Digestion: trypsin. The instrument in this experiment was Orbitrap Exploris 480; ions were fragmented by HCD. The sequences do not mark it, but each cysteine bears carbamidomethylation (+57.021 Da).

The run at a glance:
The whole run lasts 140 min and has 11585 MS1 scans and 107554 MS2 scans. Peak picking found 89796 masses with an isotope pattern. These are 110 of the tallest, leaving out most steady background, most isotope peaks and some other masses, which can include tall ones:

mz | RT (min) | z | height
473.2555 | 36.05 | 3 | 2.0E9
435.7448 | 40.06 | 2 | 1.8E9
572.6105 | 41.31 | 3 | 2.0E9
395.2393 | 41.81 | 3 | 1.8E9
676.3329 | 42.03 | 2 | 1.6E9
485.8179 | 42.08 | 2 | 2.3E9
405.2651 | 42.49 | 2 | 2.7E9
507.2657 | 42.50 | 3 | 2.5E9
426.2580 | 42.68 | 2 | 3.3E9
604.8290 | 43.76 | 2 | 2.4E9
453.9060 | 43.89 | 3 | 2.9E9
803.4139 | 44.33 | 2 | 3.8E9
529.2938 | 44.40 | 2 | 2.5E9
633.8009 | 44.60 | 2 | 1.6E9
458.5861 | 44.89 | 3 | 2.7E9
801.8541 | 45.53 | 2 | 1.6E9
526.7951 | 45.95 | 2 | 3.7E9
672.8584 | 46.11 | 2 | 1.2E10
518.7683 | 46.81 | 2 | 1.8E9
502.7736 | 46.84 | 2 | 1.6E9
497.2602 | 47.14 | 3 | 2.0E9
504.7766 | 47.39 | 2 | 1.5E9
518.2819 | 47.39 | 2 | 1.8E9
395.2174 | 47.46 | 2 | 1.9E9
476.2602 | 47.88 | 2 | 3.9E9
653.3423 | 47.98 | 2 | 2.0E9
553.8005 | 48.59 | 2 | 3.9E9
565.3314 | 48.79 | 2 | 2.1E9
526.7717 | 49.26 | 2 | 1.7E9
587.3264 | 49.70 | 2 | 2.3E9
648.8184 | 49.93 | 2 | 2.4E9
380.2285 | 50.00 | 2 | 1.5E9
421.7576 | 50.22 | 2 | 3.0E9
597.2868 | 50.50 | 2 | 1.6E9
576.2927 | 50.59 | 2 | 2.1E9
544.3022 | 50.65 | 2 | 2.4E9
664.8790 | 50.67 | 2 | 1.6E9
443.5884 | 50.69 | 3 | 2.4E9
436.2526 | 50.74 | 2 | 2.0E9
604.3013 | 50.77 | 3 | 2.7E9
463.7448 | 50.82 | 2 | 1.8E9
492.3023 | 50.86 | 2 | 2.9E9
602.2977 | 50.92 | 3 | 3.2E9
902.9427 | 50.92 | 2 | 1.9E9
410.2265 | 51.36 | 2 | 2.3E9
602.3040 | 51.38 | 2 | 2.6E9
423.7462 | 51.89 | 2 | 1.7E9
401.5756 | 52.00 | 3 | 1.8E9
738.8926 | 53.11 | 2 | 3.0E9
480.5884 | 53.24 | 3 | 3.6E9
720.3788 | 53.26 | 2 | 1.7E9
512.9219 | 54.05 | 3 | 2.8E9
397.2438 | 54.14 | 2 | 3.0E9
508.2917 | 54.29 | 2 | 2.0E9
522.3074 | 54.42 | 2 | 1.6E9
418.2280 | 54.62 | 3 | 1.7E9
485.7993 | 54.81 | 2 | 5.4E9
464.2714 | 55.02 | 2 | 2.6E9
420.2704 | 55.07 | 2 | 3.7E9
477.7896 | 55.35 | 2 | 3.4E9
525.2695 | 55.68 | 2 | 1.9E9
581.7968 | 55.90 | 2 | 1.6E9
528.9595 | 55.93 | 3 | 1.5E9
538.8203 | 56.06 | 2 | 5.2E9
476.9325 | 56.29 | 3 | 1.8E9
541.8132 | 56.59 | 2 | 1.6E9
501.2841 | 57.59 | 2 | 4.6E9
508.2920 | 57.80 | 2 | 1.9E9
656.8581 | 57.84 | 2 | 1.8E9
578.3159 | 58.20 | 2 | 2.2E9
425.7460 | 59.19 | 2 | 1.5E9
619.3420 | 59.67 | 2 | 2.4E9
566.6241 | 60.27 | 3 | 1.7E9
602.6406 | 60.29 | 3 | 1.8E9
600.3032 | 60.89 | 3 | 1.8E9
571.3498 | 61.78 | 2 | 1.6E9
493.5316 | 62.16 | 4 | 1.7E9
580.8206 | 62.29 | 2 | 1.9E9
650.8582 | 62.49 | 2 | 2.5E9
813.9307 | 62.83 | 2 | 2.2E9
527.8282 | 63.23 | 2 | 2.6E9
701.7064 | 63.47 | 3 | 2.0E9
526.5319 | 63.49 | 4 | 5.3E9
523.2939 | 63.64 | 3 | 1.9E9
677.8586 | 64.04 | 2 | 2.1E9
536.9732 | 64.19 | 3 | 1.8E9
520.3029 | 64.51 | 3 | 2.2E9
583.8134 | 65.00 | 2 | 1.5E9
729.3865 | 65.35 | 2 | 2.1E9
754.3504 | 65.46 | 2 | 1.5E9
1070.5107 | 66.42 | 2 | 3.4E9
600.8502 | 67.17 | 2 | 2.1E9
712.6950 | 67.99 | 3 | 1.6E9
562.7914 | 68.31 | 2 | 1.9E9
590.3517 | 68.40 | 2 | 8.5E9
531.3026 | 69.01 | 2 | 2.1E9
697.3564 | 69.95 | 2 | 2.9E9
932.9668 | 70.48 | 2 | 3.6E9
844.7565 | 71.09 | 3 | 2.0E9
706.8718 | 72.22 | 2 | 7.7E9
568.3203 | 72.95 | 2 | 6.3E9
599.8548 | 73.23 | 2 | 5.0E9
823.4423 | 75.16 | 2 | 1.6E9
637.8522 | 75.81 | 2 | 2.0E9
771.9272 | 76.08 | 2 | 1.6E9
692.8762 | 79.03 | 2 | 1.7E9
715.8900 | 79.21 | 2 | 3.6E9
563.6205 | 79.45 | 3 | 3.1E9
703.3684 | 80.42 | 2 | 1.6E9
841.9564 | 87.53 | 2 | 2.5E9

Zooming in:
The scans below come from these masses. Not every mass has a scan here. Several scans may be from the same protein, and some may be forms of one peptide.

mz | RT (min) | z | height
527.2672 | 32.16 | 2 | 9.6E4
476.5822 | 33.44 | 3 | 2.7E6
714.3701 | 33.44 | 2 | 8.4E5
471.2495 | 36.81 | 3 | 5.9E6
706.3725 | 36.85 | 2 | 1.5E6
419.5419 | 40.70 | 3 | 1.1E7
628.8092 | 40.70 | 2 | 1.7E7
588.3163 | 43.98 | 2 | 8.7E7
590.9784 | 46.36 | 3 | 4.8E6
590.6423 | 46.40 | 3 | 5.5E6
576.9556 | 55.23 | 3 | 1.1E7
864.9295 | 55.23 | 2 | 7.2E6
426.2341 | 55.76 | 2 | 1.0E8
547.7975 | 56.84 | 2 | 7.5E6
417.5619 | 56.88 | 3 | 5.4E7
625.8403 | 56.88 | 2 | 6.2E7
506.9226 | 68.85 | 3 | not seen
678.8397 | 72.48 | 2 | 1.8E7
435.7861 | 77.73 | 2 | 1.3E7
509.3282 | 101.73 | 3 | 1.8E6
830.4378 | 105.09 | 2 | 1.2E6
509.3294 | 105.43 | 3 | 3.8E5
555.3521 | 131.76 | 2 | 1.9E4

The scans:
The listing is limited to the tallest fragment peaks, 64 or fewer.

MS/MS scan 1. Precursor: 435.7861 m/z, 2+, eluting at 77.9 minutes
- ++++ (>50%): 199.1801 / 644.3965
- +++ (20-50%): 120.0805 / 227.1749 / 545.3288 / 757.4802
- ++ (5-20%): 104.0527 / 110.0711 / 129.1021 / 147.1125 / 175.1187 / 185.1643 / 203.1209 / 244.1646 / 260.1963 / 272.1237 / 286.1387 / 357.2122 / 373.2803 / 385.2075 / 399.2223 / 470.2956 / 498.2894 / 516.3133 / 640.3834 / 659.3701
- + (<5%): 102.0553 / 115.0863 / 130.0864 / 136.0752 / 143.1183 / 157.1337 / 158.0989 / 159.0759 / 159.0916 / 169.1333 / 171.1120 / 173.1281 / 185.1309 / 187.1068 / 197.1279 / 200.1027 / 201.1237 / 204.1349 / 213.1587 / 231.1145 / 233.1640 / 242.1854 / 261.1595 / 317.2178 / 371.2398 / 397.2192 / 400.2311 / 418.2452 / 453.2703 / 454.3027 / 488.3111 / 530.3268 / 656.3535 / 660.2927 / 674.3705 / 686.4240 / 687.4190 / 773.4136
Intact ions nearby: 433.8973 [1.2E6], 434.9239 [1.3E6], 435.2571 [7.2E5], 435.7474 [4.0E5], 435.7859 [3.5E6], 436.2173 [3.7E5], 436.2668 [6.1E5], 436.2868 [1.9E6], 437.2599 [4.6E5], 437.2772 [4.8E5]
Top hit: LLVGDILK, 0.50; LIVGDIIK, 0.50
Interpreted peaks for the first candidate:
147.1125,y1+
260.1963,y2+
373.2803,y3+
488.3111,y4+
545.3288,y5+
644.3965,y6+
757.4802,y7+
227.1749,b2+
498.2894,b5+
129.1021,y1-H2O+
130.0864,y1-NH3+
242.1854,y2-H2O+
470.2956,y4-H2O+
199.1801,a2+
185.1643,int LV-CO
213.1587,int LV
272.1237,int VGD
286.1387,int GDI
385.2075,int LVGD
399.2223,int GDIL

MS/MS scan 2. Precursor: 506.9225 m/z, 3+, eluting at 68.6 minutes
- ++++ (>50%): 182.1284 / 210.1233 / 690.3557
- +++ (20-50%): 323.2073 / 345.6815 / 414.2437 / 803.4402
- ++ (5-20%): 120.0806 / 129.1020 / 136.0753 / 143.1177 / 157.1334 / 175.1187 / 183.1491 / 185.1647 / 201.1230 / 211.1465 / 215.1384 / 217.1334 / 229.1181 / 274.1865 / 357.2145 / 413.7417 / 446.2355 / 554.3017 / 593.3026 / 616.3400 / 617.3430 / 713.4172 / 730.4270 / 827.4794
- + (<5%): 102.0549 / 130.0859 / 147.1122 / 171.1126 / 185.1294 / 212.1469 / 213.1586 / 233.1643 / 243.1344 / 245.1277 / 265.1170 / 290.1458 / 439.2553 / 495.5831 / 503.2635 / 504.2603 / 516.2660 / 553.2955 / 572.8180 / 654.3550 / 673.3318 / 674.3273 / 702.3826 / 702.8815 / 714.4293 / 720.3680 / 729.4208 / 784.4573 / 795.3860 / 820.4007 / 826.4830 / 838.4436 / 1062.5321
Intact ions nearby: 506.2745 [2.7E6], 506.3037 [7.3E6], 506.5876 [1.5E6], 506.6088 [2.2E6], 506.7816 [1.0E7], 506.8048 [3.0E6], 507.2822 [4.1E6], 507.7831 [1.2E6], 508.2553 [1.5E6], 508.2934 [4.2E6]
Top hit: no peptide assigned

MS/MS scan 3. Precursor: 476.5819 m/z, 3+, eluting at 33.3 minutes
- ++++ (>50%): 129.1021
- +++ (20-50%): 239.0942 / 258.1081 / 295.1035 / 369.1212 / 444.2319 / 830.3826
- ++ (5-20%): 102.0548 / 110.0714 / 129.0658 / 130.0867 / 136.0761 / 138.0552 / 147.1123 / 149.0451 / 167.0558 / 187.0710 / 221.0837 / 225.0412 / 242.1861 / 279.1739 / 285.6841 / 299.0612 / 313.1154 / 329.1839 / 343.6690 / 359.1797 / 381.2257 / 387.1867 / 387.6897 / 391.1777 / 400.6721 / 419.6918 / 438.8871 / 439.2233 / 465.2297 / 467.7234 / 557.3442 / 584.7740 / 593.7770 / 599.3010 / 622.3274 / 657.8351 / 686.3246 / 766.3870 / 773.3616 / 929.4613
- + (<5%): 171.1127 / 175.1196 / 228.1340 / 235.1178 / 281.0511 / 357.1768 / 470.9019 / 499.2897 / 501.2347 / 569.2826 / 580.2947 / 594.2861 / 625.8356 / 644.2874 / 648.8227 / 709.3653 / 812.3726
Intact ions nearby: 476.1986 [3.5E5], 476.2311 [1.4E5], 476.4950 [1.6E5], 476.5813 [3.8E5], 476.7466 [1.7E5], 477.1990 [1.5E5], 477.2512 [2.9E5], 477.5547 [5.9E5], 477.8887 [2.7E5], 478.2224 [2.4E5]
Top hit: IKAGEVGSSAM[Oxidation]PHK, 0.99
Interpreted peaks:
147.1123,y1+
381.2257,y3+
599.3010,y5+
686.3246,y6+
343.6690,y6++
773.3616,y7+
387.1867,y7++
830.3826,y8+
929.4613,y9+
465.2297,y9++
593.7770,y12++
657.8351,y13++
438.8871,y13+++
242.1861,b2+
499.2897,b5+
129.1021,y1-H2O+
130.0867,y1-NH3+
622.3274,y6-CH4SO+
709.3653,y7-CH4SO+
766.3870,y8-CH4SO+
812.3726,y8-H2O+
584.7740,y12-H2O++
648.8227,y13-H2O++
470.9019,parent-NH3+++
258.1081,int AGE
357.1768,int AGEV
102.0548,immonium E
110.0714,immonium H
439.2233,y13+++ isotope

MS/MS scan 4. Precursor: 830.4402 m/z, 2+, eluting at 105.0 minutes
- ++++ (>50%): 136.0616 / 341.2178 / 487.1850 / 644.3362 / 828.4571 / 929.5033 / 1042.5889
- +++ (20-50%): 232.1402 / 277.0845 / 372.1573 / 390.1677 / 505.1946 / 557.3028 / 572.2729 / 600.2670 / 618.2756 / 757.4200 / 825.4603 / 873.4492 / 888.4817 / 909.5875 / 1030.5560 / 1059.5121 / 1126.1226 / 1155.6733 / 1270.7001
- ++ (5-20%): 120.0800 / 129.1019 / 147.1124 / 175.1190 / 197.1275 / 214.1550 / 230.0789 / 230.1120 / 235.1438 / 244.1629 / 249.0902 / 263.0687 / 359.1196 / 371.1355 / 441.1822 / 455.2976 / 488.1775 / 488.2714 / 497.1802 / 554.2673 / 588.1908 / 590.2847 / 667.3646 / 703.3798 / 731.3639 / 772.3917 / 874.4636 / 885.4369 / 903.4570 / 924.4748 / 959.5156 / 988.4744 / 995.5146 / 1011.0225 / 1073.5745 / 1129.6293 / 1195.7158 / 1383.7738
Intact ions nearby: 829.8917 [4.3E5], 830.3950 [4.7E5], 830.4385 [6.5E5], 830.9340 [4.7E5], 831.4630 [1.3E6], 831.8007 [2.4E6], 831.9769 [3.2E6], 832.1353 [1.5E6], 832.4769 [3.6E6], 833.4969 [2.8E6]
Top hit: M[Oxidation]ELDLLTAISPIDGR, 0.90
Interpreted peaks:
175.1190,y1+
232.1402,y2+
557.3028,y5+
644.3362,y6+
757.4200,y7+
828.4571,y8+
929.5033,y9+
1042.5889,y10+
1155.6733,y11+
1270.7001,y12+
1383.7738,y13+
277.0845,b2+
390.1677,b3+
505.1946,b4+
618.2756,b5+
731.3639,b6+
903.4570,b8+
372.1573,b3-H2O+
487.1850,b4-H2O+
600.2670,b5-H2O+
667.3646,b6-CH4SO+
885.4369,b8-H2O+
249.0902,a2+
590.2847,a5+

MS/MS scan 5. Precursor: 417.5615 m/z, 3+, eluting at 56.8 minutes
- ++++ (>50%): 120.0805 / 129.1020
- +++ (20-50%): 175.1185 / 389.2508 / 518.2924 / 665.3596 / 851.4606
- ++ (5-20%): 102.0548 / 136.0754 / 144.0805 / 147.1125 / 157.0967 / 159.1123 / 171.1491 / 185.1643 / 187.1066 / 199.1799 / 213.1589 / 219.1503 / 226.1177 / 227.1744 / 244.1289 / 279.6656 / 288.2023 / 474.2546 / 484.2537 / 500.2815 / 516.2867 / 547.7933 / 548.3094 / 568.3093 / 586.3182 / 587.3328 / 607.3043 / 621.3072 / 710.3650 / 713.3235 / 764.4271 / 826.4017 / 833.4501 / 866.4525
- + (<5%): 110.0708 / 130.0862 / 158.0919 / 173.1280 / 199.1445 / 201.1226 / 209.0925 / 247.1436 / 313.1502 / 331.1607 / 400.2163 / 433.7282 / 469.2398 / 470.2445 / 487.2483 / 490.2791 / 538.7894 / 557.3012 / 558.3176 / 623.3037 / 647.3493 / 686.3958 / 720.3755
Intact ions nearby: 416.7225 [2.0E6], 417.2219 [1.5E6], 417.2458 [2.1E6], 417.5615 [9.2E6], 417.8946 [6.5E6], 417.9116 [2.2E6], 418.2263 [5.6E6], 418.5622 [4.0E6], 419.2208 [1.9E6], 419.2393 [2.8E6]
Top hit: GVDKSVFETLR, 0.99
Interpreted peaks:
175.1185,y1+
288.2023,y2+
389.2508,y3+
518.2924,y4+
665.3596,y5+
764.4271,y6+
851.4606,y7+
490.2791,y8++
547.7933,y9++
157.0967,b2+
400.2163,b4+
487.2483,b5+
244.1289,b5++
586.3182,b6+
158.0919,y1-NH3+
500.2815,y4-H2O+
647.3493,y5-H2O+
833.4501,y7-H2O+
469.2398,b5-H2O+
568.3093,b6-H2O+
129.1020,a2+
159.1123,int SV-CO
187.1066,int SV
219.1503,int VF-CO
247.1436,int VF
313.1502,int DKS-H2O
331.1607,int DKS
102.0548,immonium E
120.0805,immonium F

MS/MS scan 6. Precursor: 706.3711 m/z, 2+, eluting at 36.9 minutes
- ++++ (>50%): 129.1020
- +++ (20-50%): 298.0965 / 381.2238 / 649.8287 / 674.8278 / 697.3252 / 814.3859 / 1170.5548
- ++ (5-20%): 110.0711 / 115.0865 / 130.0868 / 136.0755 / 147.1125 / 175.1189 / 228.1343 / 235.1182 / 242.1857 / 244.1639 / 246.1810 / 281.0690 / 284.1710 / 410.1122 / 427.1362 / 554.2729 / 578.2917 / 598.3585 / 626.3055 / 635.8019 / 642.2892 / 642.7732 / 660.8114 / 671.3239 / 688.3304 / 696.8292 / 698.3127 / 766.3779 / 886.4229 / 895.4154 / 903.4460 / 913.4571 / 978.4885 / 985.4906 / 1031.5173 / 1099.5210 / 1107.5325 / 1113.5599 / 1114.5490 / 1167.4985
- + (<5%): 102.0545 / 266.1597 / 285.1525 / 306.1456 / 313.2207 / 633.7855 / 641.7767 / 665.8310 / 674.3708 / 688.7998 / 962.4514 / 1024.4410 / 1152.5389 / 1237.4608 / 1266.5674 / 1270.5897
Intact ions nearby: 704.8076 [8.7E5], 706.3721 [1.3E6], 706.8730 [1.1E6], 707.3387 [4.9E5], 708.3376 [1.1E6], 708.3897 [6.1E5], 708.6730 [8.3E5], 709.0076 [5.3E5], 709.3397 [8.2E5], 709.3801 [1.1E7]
Against scan 3, the neutral mass is about 16.00 Da lighter. The peaks in common include scan 3's b2+, y1+ and y3+. Moved by the same mass, divided by the ion's charge: scan 3's y8+ to 814.3859, y9+ to 913.4571, y13++ to 649.8287.
Top hit: IKAGEVGSSAMPHK, 0.99
Interpreted peaks:
147.1125,y1+
284.1710,y2+
381.2238,y3+
814.3859,y8+
913.4571,y9+
1099.5210,y11+
1170.5548,y12+
649.8287,y13++
242.1857,b2+
313.2207,b3+
598.3585,b6+
1031.5173,b11+
129.1020,y1-H2O+
130.0868,y1-NH3+
266.1597,y2-H2O+
1152.5389,y12-H2O+
102.0545,immonium E
110.0711,immonium H
Further peaks fit a co-eluting peptide: AAYESECKEVVK (2+), giving y2+ 246.1810, b3+ 306.1456, y8+ 978.4885, y9+ 1107.5325, b10+ 1167.4985, b11+ 1266.5674, y10+ 1270.5897

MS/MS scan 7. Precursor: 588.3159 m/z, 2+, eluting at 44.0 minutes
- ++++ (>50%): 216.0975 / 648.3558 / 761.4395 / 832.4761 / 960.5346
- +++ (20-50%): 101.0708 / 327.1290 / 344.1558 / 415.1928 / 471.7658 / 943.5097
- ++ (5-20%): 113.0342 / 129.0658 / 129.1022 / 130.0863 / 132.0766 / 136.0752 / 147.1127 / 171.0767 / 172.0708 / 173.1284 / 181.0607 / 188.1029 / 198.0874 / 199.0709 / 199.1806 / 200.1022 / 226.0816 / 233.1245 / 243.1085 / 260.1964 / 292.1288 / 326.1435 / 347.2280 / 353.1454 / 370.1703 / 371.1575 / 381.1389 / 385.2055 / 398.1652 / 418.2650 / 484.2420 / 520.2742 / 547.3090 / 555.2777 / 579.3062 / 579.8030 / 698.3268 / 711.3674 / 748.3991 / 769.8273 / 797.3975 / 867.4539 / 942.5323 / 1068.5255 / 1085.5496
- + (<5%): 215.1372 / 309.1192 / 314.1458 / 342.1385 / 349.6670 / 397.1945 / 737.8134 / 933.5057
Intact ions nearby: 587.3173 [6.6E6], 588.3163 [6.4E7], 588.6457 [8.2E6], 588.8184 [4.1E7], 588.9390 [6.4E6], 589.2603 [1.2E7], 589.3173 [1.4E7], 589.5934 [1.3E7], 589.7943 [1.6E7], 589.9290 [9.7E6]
Top hit: TNQAITEASIK, 0.99
Interpreted peaks:
147.1127,y1+
260.1964,y2+
347.2280,y3+
418.2650,y4+
547.3090,y5+
648.3558,y6+
761.4395,y7+
832.4761,y8+
960.5346,y9+
216.0975,b2+
344.1558,b3+
415.1928,b4+
129.1022,y1-H2O+
130.0863,y1-NH3+
942.5323,y9-H2O+
943.5097,y9-NH3+
471.7658,y9-H2O++
198.0874,b2-H2O+
199.0709,b2-NH3+
326.1435,b3-H2O+
327.1290,b3-NH3+
398.1652,b4-NH3+
188.1029,a2+
579.3062,parent-H2O++
579.8030,parent-NH3++
200.1022,int QA
215.1372,int IT
243.1085,int NQ
314.1458,int NQA
101.0708,immonium Q
Further peaks fit a co-eluting peptide: SLVHNM[Oxidation]VVGVSEGYKK (3+), giving b6+ 698.3268, y6+ 711.3674, b7+ 797.3975, y8+ 867.4539

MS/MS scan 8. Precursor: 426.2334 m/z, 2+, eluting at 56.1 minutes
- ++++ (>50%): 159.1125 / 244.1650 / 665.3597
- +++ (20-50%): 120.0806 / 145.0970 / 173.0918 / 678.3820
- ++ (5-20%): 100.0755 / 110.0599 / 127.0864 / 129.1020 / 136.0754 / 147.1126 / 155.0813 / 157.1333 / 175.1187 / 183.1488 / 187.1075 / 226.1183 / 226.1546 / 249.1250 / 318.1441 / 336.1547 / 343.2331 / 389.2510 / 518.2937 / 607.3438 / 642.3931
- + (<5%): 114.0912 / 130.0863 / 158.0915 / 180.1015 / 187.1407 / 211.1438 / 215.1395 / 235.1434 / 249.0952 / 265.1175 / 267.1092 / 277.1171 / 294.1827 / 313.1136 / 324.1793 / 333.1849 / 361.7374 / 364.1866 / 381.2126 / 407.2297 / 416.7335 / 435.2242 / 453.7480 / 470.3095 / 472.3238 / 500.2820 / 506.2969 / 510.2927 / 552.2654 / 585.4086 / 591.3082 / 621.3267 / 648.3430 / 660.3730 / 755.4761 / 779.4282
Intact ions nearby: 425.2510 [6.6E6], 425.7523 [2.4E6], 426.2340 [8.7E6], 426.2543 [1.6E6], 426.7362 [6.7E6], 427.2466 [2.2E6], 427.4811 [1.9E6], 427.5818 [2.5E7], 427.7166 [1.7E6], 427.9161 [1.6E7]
Relative to scan 5, the neutral mass is about 399.21 Da lighter. Shared peaks include that scan's y1+, y3+, y4+ and y5+. Moved by the same mass: scan 5's b6+ to 187.1075 (b2+ here).
Top hit: SVFETLR, 0.90
Interpreted peaks:
175.1187,y1+
389.2510,y3+
518.2937,y4+
665.3597,y5+
333.1849,y5++
187.1075,b2+
158.0915,y1-NH3+
500.2820,y4-H2O+
324.1793,y5-H2O++
159.1125,a2+
215.1395,int TL
249.1250,int FE-CO
277.1171,int FE
120.0806,immonium F

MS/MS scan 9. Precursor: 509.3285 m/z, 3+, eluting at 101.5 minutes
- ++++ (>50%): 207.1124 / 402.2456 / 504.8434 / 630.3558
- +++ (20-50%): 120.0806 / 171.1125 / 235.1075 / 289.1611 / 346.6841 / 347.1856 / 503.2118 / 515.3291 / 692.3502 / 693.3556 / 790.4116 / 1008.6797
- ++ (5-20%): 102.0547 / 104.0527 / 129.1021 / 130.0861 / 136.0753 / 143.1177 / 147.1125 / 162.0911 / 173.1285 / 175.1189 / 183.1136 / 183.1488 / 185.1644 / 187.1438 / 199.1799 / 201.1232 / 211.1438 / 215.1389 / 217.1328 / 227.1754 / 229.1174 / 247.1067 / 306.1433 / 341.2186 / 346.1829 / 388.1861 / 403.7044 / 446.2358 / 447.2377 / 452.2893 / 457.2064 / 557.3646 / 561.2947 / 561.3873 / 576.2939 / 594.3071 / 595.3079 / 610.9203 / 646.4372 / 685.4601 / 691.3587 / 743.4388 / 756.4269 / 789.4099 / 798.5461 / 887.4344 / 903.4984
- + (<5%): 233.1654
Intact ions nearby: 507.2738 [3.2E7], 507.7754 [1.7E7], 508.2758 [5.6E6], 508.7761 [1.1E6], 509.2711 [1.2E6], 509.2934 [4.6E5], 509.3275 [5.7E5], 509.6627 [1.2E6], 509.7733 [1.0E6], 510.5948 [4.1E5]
Top hit: SFAVLPILKPSLLK, 0.99
Interpreted peaks:
147.1125,y1+
187.1438,y3++
557.3646,y5+
685.4601,y6+
798.5461,y7+
1008.6797,y9+
504.8434,y9++
561.3873,y10++
610.9203,y11++
646.4372,y12++
235.1075,b2+
306.1433,b3+
129.1021,y1-H2O+
130.0861,y1-NH3+
207.1124,a2+
120.0806,immonium F

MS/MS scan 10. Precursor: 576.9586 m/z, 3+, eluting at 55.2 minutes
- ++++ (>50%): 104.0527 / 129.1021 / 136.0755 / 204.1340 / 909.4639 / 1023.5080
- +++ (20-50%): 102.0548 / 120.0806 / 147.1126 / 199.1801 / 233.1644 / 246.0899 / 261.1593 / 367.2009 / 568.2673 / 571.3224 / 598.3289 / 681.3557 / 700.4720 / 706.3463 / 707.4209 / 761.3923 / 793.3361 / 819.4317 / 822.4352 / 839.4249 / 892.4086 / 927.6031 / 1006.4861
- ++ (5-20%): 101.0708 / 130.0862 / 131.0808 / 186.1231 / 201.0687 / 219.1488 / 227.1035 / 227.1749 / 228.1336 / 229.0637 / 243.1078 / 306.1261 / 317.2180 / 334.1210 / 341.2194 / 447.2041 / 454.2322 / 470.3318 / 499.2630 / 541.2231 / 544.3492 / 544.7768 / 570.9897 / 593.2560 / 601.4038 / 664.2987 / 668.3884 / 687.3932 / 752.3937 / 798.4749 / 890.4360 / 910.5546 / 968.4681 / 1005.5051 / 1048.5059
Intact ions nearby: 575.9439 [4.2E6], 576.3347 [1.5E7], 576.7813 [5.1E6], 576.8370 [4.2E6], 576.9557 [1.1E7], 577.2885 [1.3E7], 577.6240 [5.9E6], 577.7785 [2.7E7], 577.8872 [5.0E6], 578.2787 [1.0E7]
Top hit: LNRDVYESALNSYGK, 0.99
Interpreted peaks:
147.1126,y1+
204.1340,y2+
367.2009,y3+
454.2322,y4+
568.2673,y5+
681.3557,y6+
752.3937,y7+
839.4249,y8+
968.4681,y9+
228.1336,b2+
499.2630,b4+
598.3289,b5+
761.3923,b6+
890.4360,b7+
1048.5059,b9+
129.1021,y1-H2O+
130.0862,y1-NH3+
186.1231,y2-H2O+
102.0548,immonium E
136.0755,immonium Y
Further peaks fit a co-eluting peptide: ILNIVVVQKK (2+), giving b2+ 227.1749, b3+ 341.2194, y5+ 601.4038, y6+ 700.4720, y8+ 927.6031

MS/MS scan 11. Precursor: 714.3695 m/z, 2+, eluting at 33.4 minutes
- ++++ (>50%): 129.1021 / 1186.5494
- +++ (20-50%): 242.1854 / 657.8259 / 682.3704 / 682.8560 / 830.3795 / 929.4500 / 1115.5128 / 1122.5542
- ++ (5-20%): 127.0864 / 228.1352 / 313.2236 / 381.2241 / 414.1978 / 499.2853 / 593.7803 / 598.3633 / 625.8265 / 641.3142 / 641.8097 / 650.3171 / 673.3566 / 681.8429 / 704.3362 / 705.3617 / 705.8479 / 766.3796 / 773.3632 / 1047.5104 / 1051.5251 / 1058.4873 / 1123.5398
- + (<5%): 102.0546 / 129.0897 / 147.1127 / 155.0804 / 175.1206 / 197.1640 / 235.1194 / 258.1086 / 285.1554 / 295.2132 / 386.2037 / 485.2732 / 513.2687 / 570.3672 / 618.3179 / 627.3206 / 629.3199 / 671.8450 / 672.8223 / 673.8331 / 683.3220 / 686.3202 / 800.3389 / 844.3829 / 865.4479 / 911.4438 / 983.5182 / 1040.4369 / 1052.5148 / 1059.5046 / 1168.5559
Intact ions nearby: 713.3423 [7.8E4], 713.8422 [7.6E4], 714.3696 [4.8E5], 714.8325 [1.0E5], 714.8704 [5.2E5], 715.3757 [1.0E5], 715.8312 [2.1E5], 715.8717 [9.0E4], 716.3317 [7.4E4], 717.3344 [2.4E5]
Same neutral mass as scan 3, in a different charge state and at about the same time. The peaks in common include scan 3's y1+, y3+, y6+, y7+, y8+, y9+, y12++ and y13++.
Top hit: IKAGEVGSSAM[Oxidation]PHK, 0.99
Interpreted peaks:
147.1127,y1+
381.2241,y3+
686.3202,y6+
773.3632,y7+
830.3795,y8+
929.4500,y9+
1058.4873,y10+
1115.5128,y11+
1186.5494,y12+
593.7803,y12++
657.8259,y13++
242.1854,b2+
313.2236,b3+
499.2853,b5+
1047.5104,b11+
641.3142,b13++
129.1021,y1-H2O+
766.3796,y8-CH4SO+
865.4479,y9-CH4SO+
911.4438,y9-H2O+
1122.5542,y12-CH4SO+
625.8265,y13-CH4SO++
295.2132,b3-H2O+
983.5182,b11-CH4SO+
682.3704,parent-CH4SO++
705.3617,parent-H2O++
705.8479,parent-NH3++
235.1194,int PH
258.1086,int AGE
386.2037,int KAGE
102.0546,immonium E

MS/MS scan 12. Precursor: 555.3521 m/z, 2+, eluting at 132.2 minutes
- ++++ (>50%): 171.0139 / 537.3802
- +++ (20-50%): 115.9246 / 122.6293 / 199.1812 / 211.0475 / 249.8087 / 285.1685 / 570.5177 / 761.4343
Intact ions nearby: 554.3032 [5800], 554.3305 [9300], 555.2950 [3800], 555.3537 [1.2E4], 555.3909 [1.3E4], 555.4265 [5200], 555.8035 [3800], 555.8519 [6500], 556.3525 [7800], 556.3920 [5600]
Top hit: no confident match

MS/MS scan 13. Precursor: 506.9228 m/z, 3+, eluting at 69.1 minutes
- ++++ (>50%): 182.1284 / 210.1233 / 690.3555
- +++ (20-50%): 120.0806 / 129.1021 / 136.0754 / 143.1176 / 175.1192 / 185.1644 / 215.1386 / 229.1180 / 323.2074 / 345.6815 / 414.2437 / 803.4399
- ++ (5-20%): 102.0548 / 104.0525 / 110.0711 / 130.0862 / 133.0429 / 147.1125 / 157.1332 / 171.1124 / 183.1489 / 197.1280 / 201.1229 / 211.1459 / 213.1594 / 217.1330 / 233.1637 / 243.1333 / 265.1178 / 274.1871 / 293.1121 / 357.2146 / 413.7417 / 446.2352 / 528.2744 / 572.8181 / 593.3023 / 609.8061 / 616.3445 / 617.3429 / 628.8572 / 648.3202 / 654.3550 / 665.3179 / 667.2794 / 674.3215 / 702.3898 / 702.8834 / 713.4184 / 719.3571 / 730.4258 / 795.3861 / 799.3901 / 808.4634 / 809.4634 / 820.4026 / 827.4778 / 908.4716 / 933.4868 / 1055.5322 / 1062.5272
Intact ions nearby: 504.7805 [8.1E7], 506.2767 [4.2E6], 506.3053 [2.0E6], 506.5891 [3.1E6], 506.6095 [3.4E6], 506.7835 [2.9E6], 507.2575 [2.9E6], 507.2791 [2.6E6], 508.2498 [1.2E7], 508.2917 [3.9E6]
Top hit: AVEYFLKEEFDK isolated at M+1, 0.90
Interpreted peaks:
147.1125,y1+
795.3861,y6+
908.4716,y7+
1055.5322,y8+
528.2744,y8++
609.8061,y9++
674.3215,y10++
171.1124,b2+
129.1021,y1-H2O+
130.0862,y1-NH3+
665.3179,y10-H2O++
143.1176,a2+
102.0548,immonium E
120.0806,immonium F
136.0754,immonium Y

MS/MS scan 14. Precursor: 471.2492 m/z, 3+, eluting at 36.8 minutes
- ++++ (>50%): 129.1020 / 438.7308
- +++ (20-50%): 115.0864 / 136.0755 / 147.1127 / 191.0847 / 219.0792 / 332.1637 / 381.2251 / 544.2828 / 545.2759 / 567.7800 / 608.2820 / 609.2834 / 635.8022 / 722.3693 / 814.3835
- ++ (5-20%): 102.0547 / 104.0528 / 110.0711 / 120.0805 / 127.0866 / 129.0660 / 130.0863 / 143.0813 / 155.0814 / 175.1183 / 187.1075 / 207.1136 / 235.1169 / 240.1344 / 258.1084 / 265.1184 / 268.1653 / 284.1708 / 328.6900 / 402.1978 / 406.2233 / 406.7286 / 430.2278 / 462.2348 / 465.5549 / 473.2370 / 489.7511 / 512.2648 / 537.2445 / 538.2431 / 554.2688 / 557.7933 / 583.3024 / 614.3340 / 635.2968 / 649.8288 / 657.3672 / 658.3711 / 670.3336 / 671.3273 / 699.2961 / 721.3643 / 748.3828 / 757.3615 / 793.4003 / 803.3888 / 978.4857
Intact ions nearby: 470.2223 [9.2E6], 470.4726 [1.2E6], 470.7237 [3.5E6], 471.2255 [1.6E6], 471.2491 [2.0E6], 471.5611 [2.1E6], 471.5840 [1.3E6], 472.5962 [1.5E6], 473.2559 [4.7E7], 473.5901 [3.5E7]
Same neutral mass as scan 6, at another charge and at about the same time. The peaks in common include scan 6's y1+, y2+, y3+, y8+ and y13++.
Top hit: IKAGEVGSSAMPHK, 0.99
Interpreted peaks:
147.1127,y1+
284.1708,y2+
381.2251,y3+
512.2648,y4+
583.3024,y5+
670.3336,y6+
757.3615,y7+
814.3835,y8+
649.8288,y13++
129.1020,y1-H2O+
130.0863,y1-NH3+
406.2233,b9-H2O++
102.0547,immonium E
104.0528,immonium M
110.0711,immonium H
Further peaks fit a co-eluting peptide: M[Oxidation]AIANTM[Oxidation]R (2+), giving y1+ 175.1183, b2+ 219.0792, b3+ 332.1637, y4+ 537.2445, y5+ 608.2820, y6+ 721.3643

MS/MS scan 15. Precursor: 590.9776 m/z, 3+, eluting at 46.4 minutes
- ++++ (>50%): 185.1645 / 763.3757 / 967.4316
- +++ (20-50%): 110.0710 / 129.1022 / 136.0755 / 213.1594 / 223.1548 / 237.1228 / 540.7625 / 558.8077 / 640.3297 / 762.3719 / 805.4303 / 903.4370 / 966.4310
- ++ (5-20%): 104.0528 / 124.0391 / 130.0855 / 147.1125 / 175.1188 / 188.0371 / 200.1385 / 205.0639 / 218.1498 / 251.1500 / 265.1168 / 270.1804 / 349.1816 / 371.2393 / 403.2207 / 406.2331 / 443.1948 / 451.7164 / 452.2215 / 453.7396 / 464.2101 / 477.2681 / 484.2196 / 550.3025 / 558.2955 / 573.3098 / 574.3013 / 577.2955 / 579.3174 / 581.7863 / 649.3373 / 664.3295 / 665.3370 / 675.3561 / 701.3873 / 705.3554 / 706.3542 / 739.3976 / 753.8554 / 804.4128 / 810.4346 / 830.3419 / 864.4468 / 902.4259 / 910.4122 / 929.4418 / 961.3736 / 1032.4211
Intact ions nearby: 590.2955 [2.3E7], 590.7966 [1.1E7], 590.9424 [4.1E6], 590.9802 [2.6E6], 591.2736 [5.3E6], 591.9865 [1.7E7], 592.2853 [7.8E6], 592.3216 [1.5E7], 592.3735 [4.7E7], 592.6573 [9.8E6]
Top hit: KADSVISYTPEAHPVR isolated at M+1, 0.60
Interpreted peaks:
175.1188,y1+
371.2393,y3+
805.4303,y7+
403.2207,y7++
453.7396,y8++
200.1385,b2+
701.3873,b7+
864.4468,b8+
110.0710,immonium H
136.0755,immonium Y

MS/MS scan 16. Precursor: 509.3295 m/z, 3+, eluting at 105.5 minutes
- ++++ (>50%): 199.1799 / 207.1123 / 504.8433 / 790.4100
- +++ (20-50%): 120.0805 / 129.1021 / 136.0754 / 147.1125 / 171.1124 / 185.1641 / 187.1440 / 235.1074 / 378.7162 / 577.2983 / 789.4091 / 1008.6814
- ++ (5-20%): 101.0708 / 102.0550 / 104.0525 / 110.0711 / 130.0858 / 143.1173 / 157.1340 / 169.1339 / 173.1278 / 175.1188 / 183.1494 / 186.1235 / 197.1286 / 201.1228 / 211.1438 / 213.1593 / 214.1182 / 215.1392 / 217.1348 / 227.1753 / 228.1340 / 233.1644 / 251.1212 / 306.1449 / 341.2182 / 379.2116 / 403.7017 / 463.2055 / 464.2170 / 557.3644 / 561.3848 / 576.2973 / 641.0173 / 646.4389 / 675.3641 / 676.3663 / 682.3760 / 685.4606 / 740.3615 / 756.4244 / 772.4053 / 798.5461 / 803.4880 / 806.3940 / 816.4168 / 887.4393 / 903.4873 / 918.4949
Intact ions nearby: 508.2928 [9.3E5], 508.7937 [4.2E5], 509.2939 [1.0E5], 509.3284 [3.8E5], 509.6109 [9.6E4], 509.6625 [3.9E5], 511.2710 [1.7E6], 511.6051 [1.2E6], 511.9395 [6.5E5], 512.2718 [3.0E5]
Same precursor as scan 9, but 4 min later. Recurring here: that scan's y3++, y5+, y6+, y7+, y9+, y9++, y10++ and y12++.
Top hit: SFAVLPILKPSLLK, 0.99
Interpreted peaks:
147.1125,y1+
187.1440,y3++
557.3644,y5+
685.4606,y6+
798.5461,y7+
1008.6814,y9+
504.8433,y9++
561.3848,y10++
646.4389,y12++
235.1074,b2+
306.1449,b3+
129.1021,y1-H2O+
130.0858,y1-NH3+
207.1123,a2+
120.0805,immonium F
Further peaks fit a co-eluting peptide: IINVLGSDGK (2+), giving b2+ 227.1753, b3+ 341.2182, y6+ 576.2973, y7+ 675.3641, y8+ 789.4091

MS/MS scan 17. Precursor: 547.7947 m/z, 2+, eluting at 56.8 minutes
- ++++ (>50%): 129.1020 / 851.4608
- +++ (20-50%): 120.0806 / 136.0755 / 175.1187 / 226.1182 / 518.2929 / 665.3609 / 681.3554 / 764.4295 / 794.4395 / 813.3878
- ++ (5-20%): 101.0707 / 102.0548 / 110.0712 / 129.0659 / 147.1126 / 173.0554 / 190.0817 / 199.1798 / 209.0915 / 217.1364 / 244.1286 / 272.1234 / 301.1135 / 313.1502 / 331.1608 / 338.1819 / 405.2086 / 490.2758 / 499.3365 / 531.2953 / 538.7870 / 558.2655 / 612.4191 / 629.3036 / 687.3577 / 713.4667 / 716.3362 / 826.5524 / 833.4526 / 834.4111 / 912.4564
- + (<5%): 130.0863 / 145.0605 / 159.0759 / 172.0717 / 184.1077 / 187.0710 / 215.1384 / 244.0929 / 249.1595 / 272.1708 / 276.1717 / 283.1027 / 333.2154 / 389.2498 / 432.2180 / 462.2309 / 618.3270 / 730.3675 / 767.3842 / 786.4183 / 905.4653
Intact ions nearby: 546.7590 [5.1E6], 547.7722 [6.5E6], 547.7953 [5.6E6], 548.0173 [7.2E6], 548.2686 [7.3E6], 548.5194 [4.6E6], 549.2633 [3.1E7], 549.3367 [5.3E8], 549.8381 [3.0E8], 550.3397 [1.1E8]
Against scan 5, this peptide measures about 156.09 Da lighter. Shared peaks include that scan's y1+, y3+, y4+, y5+, y6+ and y7+. Moved by the same mass: that scan's b4+ to 244.1286 (b2+ here), b5+ to 331.1608 (b3+ here).
Top hit: DKSVFETLR, 0.99
Interpreted peaks:
175.1187,y1+
389.2498,y3+
518.2929,y4+
665.3609,y5+
764.4295,y6+
851.4608,y7+
244.1286,b2+
331.1608,b3+
833.4526,y7-H2O+
226.1182,b2-H2O+
313.1502,b3-H2O+
538.7870,parent-H2O++
102.0548,immonium E
120.0806,immonium F

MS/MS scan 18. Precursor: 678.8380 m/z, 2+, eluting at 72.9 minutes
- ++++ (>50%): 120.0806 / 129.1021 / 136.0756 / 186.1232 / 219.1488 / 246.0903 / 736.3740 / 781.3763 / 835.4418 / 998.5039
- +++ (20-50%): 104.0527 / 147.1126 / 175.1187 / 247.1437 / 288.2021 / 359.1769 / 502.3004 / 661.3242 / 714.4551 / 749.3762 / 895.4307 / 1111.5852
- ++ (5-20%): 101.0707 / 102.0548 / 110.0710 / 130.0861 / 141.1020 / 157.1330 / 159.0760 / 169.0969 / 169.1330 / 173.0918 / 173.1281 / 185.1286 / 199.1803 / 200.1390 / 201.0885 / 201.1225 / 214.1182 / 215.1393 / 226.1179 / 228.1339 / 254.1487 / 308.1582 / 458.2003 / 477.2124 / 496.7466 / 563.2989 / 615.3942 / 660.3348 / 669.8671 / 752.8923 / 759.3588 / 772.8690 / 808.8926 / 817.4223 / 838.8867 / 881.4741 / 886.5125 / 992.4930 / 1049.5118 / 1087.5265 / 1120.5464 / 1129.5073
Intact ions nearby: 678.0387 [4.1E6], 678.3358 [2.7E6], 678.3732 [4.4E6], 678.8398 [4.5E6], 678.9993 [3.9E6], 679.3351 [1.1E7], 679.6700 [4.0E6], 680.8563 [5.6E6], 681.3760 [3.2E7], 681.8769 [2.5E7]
Top hit: MNIYVGNLNYR, 0.50; MNLYVGNLNYR, 0.50
Interpreted peaks for the first candidate:
175.1187,y1+
736.3740,y6+
835.4418,y7+
998.5039,y8+
1111.5852,y9+
246.0903,b2+
359.1769,b3+
104.0527,immonium M
136.0756,immonium Y

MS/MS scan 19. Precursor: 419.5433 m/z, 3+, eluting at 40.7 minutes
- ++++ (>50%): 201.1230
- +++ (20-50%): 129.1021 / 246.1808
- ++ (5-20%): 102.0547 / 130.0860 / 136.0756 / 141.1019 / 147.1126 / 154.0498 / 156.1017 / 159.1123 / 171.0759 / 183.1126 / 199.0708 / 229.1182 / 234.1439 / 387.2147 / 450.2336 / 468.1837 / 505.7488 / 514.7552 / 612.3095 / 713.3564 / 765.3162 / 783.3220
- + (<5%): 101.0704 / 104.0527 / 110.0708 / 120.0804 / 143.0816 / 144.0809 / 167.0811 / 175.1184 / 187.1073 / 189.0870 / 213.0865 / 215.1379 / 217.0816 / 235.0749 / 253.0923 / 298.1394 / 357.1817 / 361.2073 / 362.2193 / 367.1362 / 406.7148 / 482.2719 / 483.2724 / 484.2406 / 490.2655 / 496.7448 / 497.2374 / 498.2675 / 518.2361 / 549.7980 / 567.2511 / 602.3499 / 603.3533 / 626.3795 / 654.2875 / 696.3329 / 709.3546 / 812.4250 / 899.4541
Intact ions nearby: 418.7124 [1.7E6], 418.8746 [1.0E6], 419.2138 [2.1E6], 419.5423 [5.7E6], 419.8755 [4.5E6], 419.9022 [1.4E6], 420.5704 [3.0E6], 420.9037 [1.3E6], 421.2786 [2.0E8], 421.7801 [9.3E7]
Top hit: DIESVTNHDVK, 0.99
Interpreted peaks:
147.1126,y1+
246.1808,y2+
361.2073,y3+
498.2675,y4+
612.3095,y5+
713.3564,y6+
357.1817,y6++
812.4250,y7+
406.7148,y7++
899.4541,y8+
450.2336,y8++
514.7552,y9++
229.1182,b2+
129.1021,y1-H2O+
130.0860,y1-NH3+
696.3329,y6-NH3+
505.7488,y9-H2O++
201.1230,a2+
159.1123,int SV-CO
187.1073,int SV
189.0870,int ES-CO
199.0708,int ES-H2O
217.0816,int ES
253.0923,int HD
367.1362,int NHD
468.1837,int TNHD
102.0547,immonium E
110.0708,immonium H

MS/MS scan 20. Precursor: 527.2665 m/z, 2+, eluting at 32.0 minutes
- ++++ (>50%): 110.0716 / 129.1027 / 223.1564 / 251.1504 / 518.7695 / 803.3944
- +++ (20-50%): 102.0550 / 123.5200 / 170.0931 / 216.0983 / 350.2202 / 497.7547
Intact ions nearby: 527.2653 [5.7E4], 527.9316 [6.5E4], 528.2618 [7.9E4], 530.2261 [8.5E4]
Top hit: no peptide assigned

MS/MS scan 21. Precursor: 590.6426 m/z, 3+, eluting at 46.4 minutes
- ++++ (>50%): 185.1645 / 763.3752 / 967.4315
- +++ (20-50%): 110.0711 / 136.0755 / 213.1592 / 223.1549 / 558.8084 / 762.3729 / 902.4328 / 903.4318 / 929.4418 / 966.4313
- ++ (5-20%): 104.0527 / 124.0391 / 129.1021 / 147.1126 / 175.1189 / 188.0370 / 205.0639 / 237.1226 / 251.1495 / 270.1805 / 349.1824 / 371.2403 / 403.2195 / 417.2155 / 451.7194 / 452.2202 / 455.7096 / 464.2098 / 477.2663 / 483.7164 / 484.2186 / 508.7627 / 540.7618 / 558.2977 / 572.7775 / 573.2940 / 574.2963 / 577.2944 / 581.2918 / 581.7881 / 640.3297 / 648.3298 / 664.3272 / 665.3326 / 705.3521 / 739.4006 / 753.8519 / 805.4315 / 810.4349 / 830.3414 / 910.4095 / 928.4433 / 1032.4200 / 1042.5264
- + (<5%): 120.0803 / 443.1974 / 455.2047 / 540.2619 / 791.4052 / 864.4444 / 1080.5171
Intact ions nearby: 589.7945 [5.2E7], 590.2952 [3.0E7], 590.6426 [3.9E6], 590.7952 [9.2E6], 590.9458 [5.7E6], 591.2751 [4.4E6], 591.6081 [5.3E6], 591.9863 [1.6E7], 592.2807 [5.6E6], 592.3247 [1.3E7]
Top hit: KADSVISYTPEAHPVR, 0.90
Interpreted peaks:
175.1189,y1+
371.2403,y3+
805.4315,y7+
403.2195,y7++
864.4444,b8+
110.0711,immonium H
136.0755,immonium Y
Further peaks fit a co-eluting peptide: VIGM[Oxidation]GGALDSSR (2+), giving b2+ 213.1592, b3+ 270.1805, y3+ 349.1824, b4+ 417.2155, y4+ 464.2098, y5+ 577.2944, y6+ 648.3298, y7+ 705.3521, y8+ 762.3729, y10+ 966.4313

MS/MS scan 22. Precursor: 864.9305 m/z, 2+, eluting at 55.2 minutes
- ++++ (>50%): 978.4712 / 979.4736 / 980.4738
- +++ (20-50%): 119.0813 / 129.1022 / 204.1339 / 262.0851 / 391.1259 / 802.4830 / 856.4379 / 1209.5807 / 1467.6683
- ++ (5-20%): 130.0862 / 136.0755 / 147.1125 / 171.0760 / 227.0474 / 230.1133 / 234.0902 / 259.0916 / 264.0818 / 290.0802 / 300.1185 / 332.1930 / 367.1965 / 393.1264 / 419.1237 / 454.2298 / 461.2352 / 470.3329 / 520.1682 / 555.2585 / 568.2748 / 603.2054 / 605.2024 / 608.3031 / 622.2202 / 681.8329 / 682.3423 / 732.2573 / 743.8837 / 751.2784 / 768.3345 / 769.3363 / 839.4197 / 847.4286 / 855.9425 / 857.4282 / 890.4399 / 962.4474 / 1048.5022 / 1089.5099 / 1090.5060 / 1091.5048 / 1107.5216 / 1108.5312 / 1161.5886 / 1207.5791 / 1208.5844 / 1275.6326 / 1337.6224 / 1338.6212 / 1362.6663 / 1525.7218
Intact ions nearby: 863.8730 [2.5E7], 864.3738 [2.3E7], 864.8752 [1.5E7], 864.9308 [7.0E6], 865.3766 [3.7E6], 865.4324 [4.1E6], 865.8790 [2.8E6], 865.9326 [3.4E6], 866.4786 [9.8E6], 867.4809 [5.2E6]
The same neutral mass as scan 10, at another charge and at about the same time. Recurring here: that scan's b7+, b9+, y1+, y2+, y3+, y4+, y5+ and y8+.
Top hit: LNRDVYESALNSYGK, 0.99
Interpreted peaks:
147.1125,y1+
204.1339,y2+
367.1965,y3+
454.2298,y4+
568.2748,y5+
839.4197,y8+
890.4399,b7+
1048.5022,b9+
1161.5886,b10+
1275.6326,b11+
1362.6663,b12+
681.8329,b12++
1525.7218,b13+
129.1022,y1-H2O+
130.0862,y1-NH3+
136.0755,immonium Y
Further peaks fit a co-eluting peptide: TCEETQPICFENAK (2+), giving b2+ 262.0851, y3+ 332.1930, b3+ 391.1259, y4+ 461.2352, b4+ 520.1682, y5+ 608.3031, y6+ 768.3345, y8+ 978.4712, y10+ 1207.5791

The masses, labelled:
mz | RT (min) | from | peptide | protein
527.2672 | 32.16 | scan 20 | unknown | -
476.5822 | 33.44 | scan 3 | IKAGEVGSSAM[Oxidation]PHK | purB
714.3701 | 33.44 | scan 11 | IKAGEVGSSAM[Oxidation]PHK | purB
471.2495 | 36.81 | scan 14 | IKAGEVGSSAMPHK | purB
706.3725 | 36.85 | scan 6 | IKAGEVGSSAMPHK | purB
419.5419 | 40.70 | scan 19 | DIESVTNHDVK | purB
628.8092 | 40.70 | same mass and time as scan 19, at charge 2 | DIESVTNHDVK | purB
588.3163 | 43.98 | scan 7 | TNQAITEASIK | purB
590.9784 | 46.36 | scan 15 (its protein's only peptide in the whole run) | KADSVISYTPEAHPVR isolated at M+1 (uncertain) | Acylneuraminate cytidylyltransferase family protein (A0A4Q5HEV4), if the peptide is right (rests on one peptide)
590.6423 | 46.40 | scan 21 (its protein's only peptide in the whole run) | KADSVISYTPEAHPVR | Acylneuraminate cytidylyltransferase family protein (A0A4Q5HEV4) (rests on one peptide)
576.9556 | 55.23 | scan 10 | LNRDVYESALNSYGK | Transcriptional regulator (A0A415NA88)
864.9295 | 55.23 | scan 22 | LNRDVYESALNSYGK | Transcriptional regulator (A0A415NA88)
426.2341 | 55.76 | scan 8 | SVFETLR | purB
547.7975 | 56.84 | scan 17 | DKSVFETLR | purB
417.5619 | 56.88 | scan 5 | GVDKSVFETLR | purB
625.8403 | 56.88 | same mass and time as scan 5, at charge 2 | GVDKSVFETLR | purB
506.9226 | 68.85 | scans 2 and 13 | AVEYFLKEEFDK isolated at M+1 | purB
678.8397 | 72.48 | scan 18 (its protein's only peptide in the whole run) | MNIYVGNLNYR (I or L uncertain) | RNA-binding protein (A0A3E4L1G4) (rests on one peptide)
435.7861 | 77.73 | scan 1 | LLVGDILK (I or L uncertain) | Activator of (R)-2-hydroxyglutaryl-CoA dehydratase (Q8A7W7)
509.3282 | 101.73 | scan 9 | SFAVLPILKPSLLK | Transcriptional regulator (A0A415NA88)
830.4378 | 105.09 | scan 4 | M[Oxidation]ELDLLTAISPIDGR | purB
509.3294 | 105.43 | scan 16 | SFAVLPILKPSLLK | Transcriptional regulator (A0A415NA88)
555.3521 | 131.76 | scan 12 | unknown | -

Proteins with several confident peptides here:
- Scans 3, 4, 5, 6, 7, 8, 11, 13, 14, 17 and 19: 8 peptides of Adenylosuccinate lyase (purB, A0A6N2XFU6, Bacteroides intestinalis). These scans cover residues 1-15, 57-67, 83-105, 288-301 and 411-421 of its 448 residues.
- Scans 9, 10, 16 and 22: 2 peptides of Transcriptional regulator (DWX27_10340, A0A415NA88, Bacteroides intestinalis). These scans cover residues 33-47 and 87-100 of its 159 residues.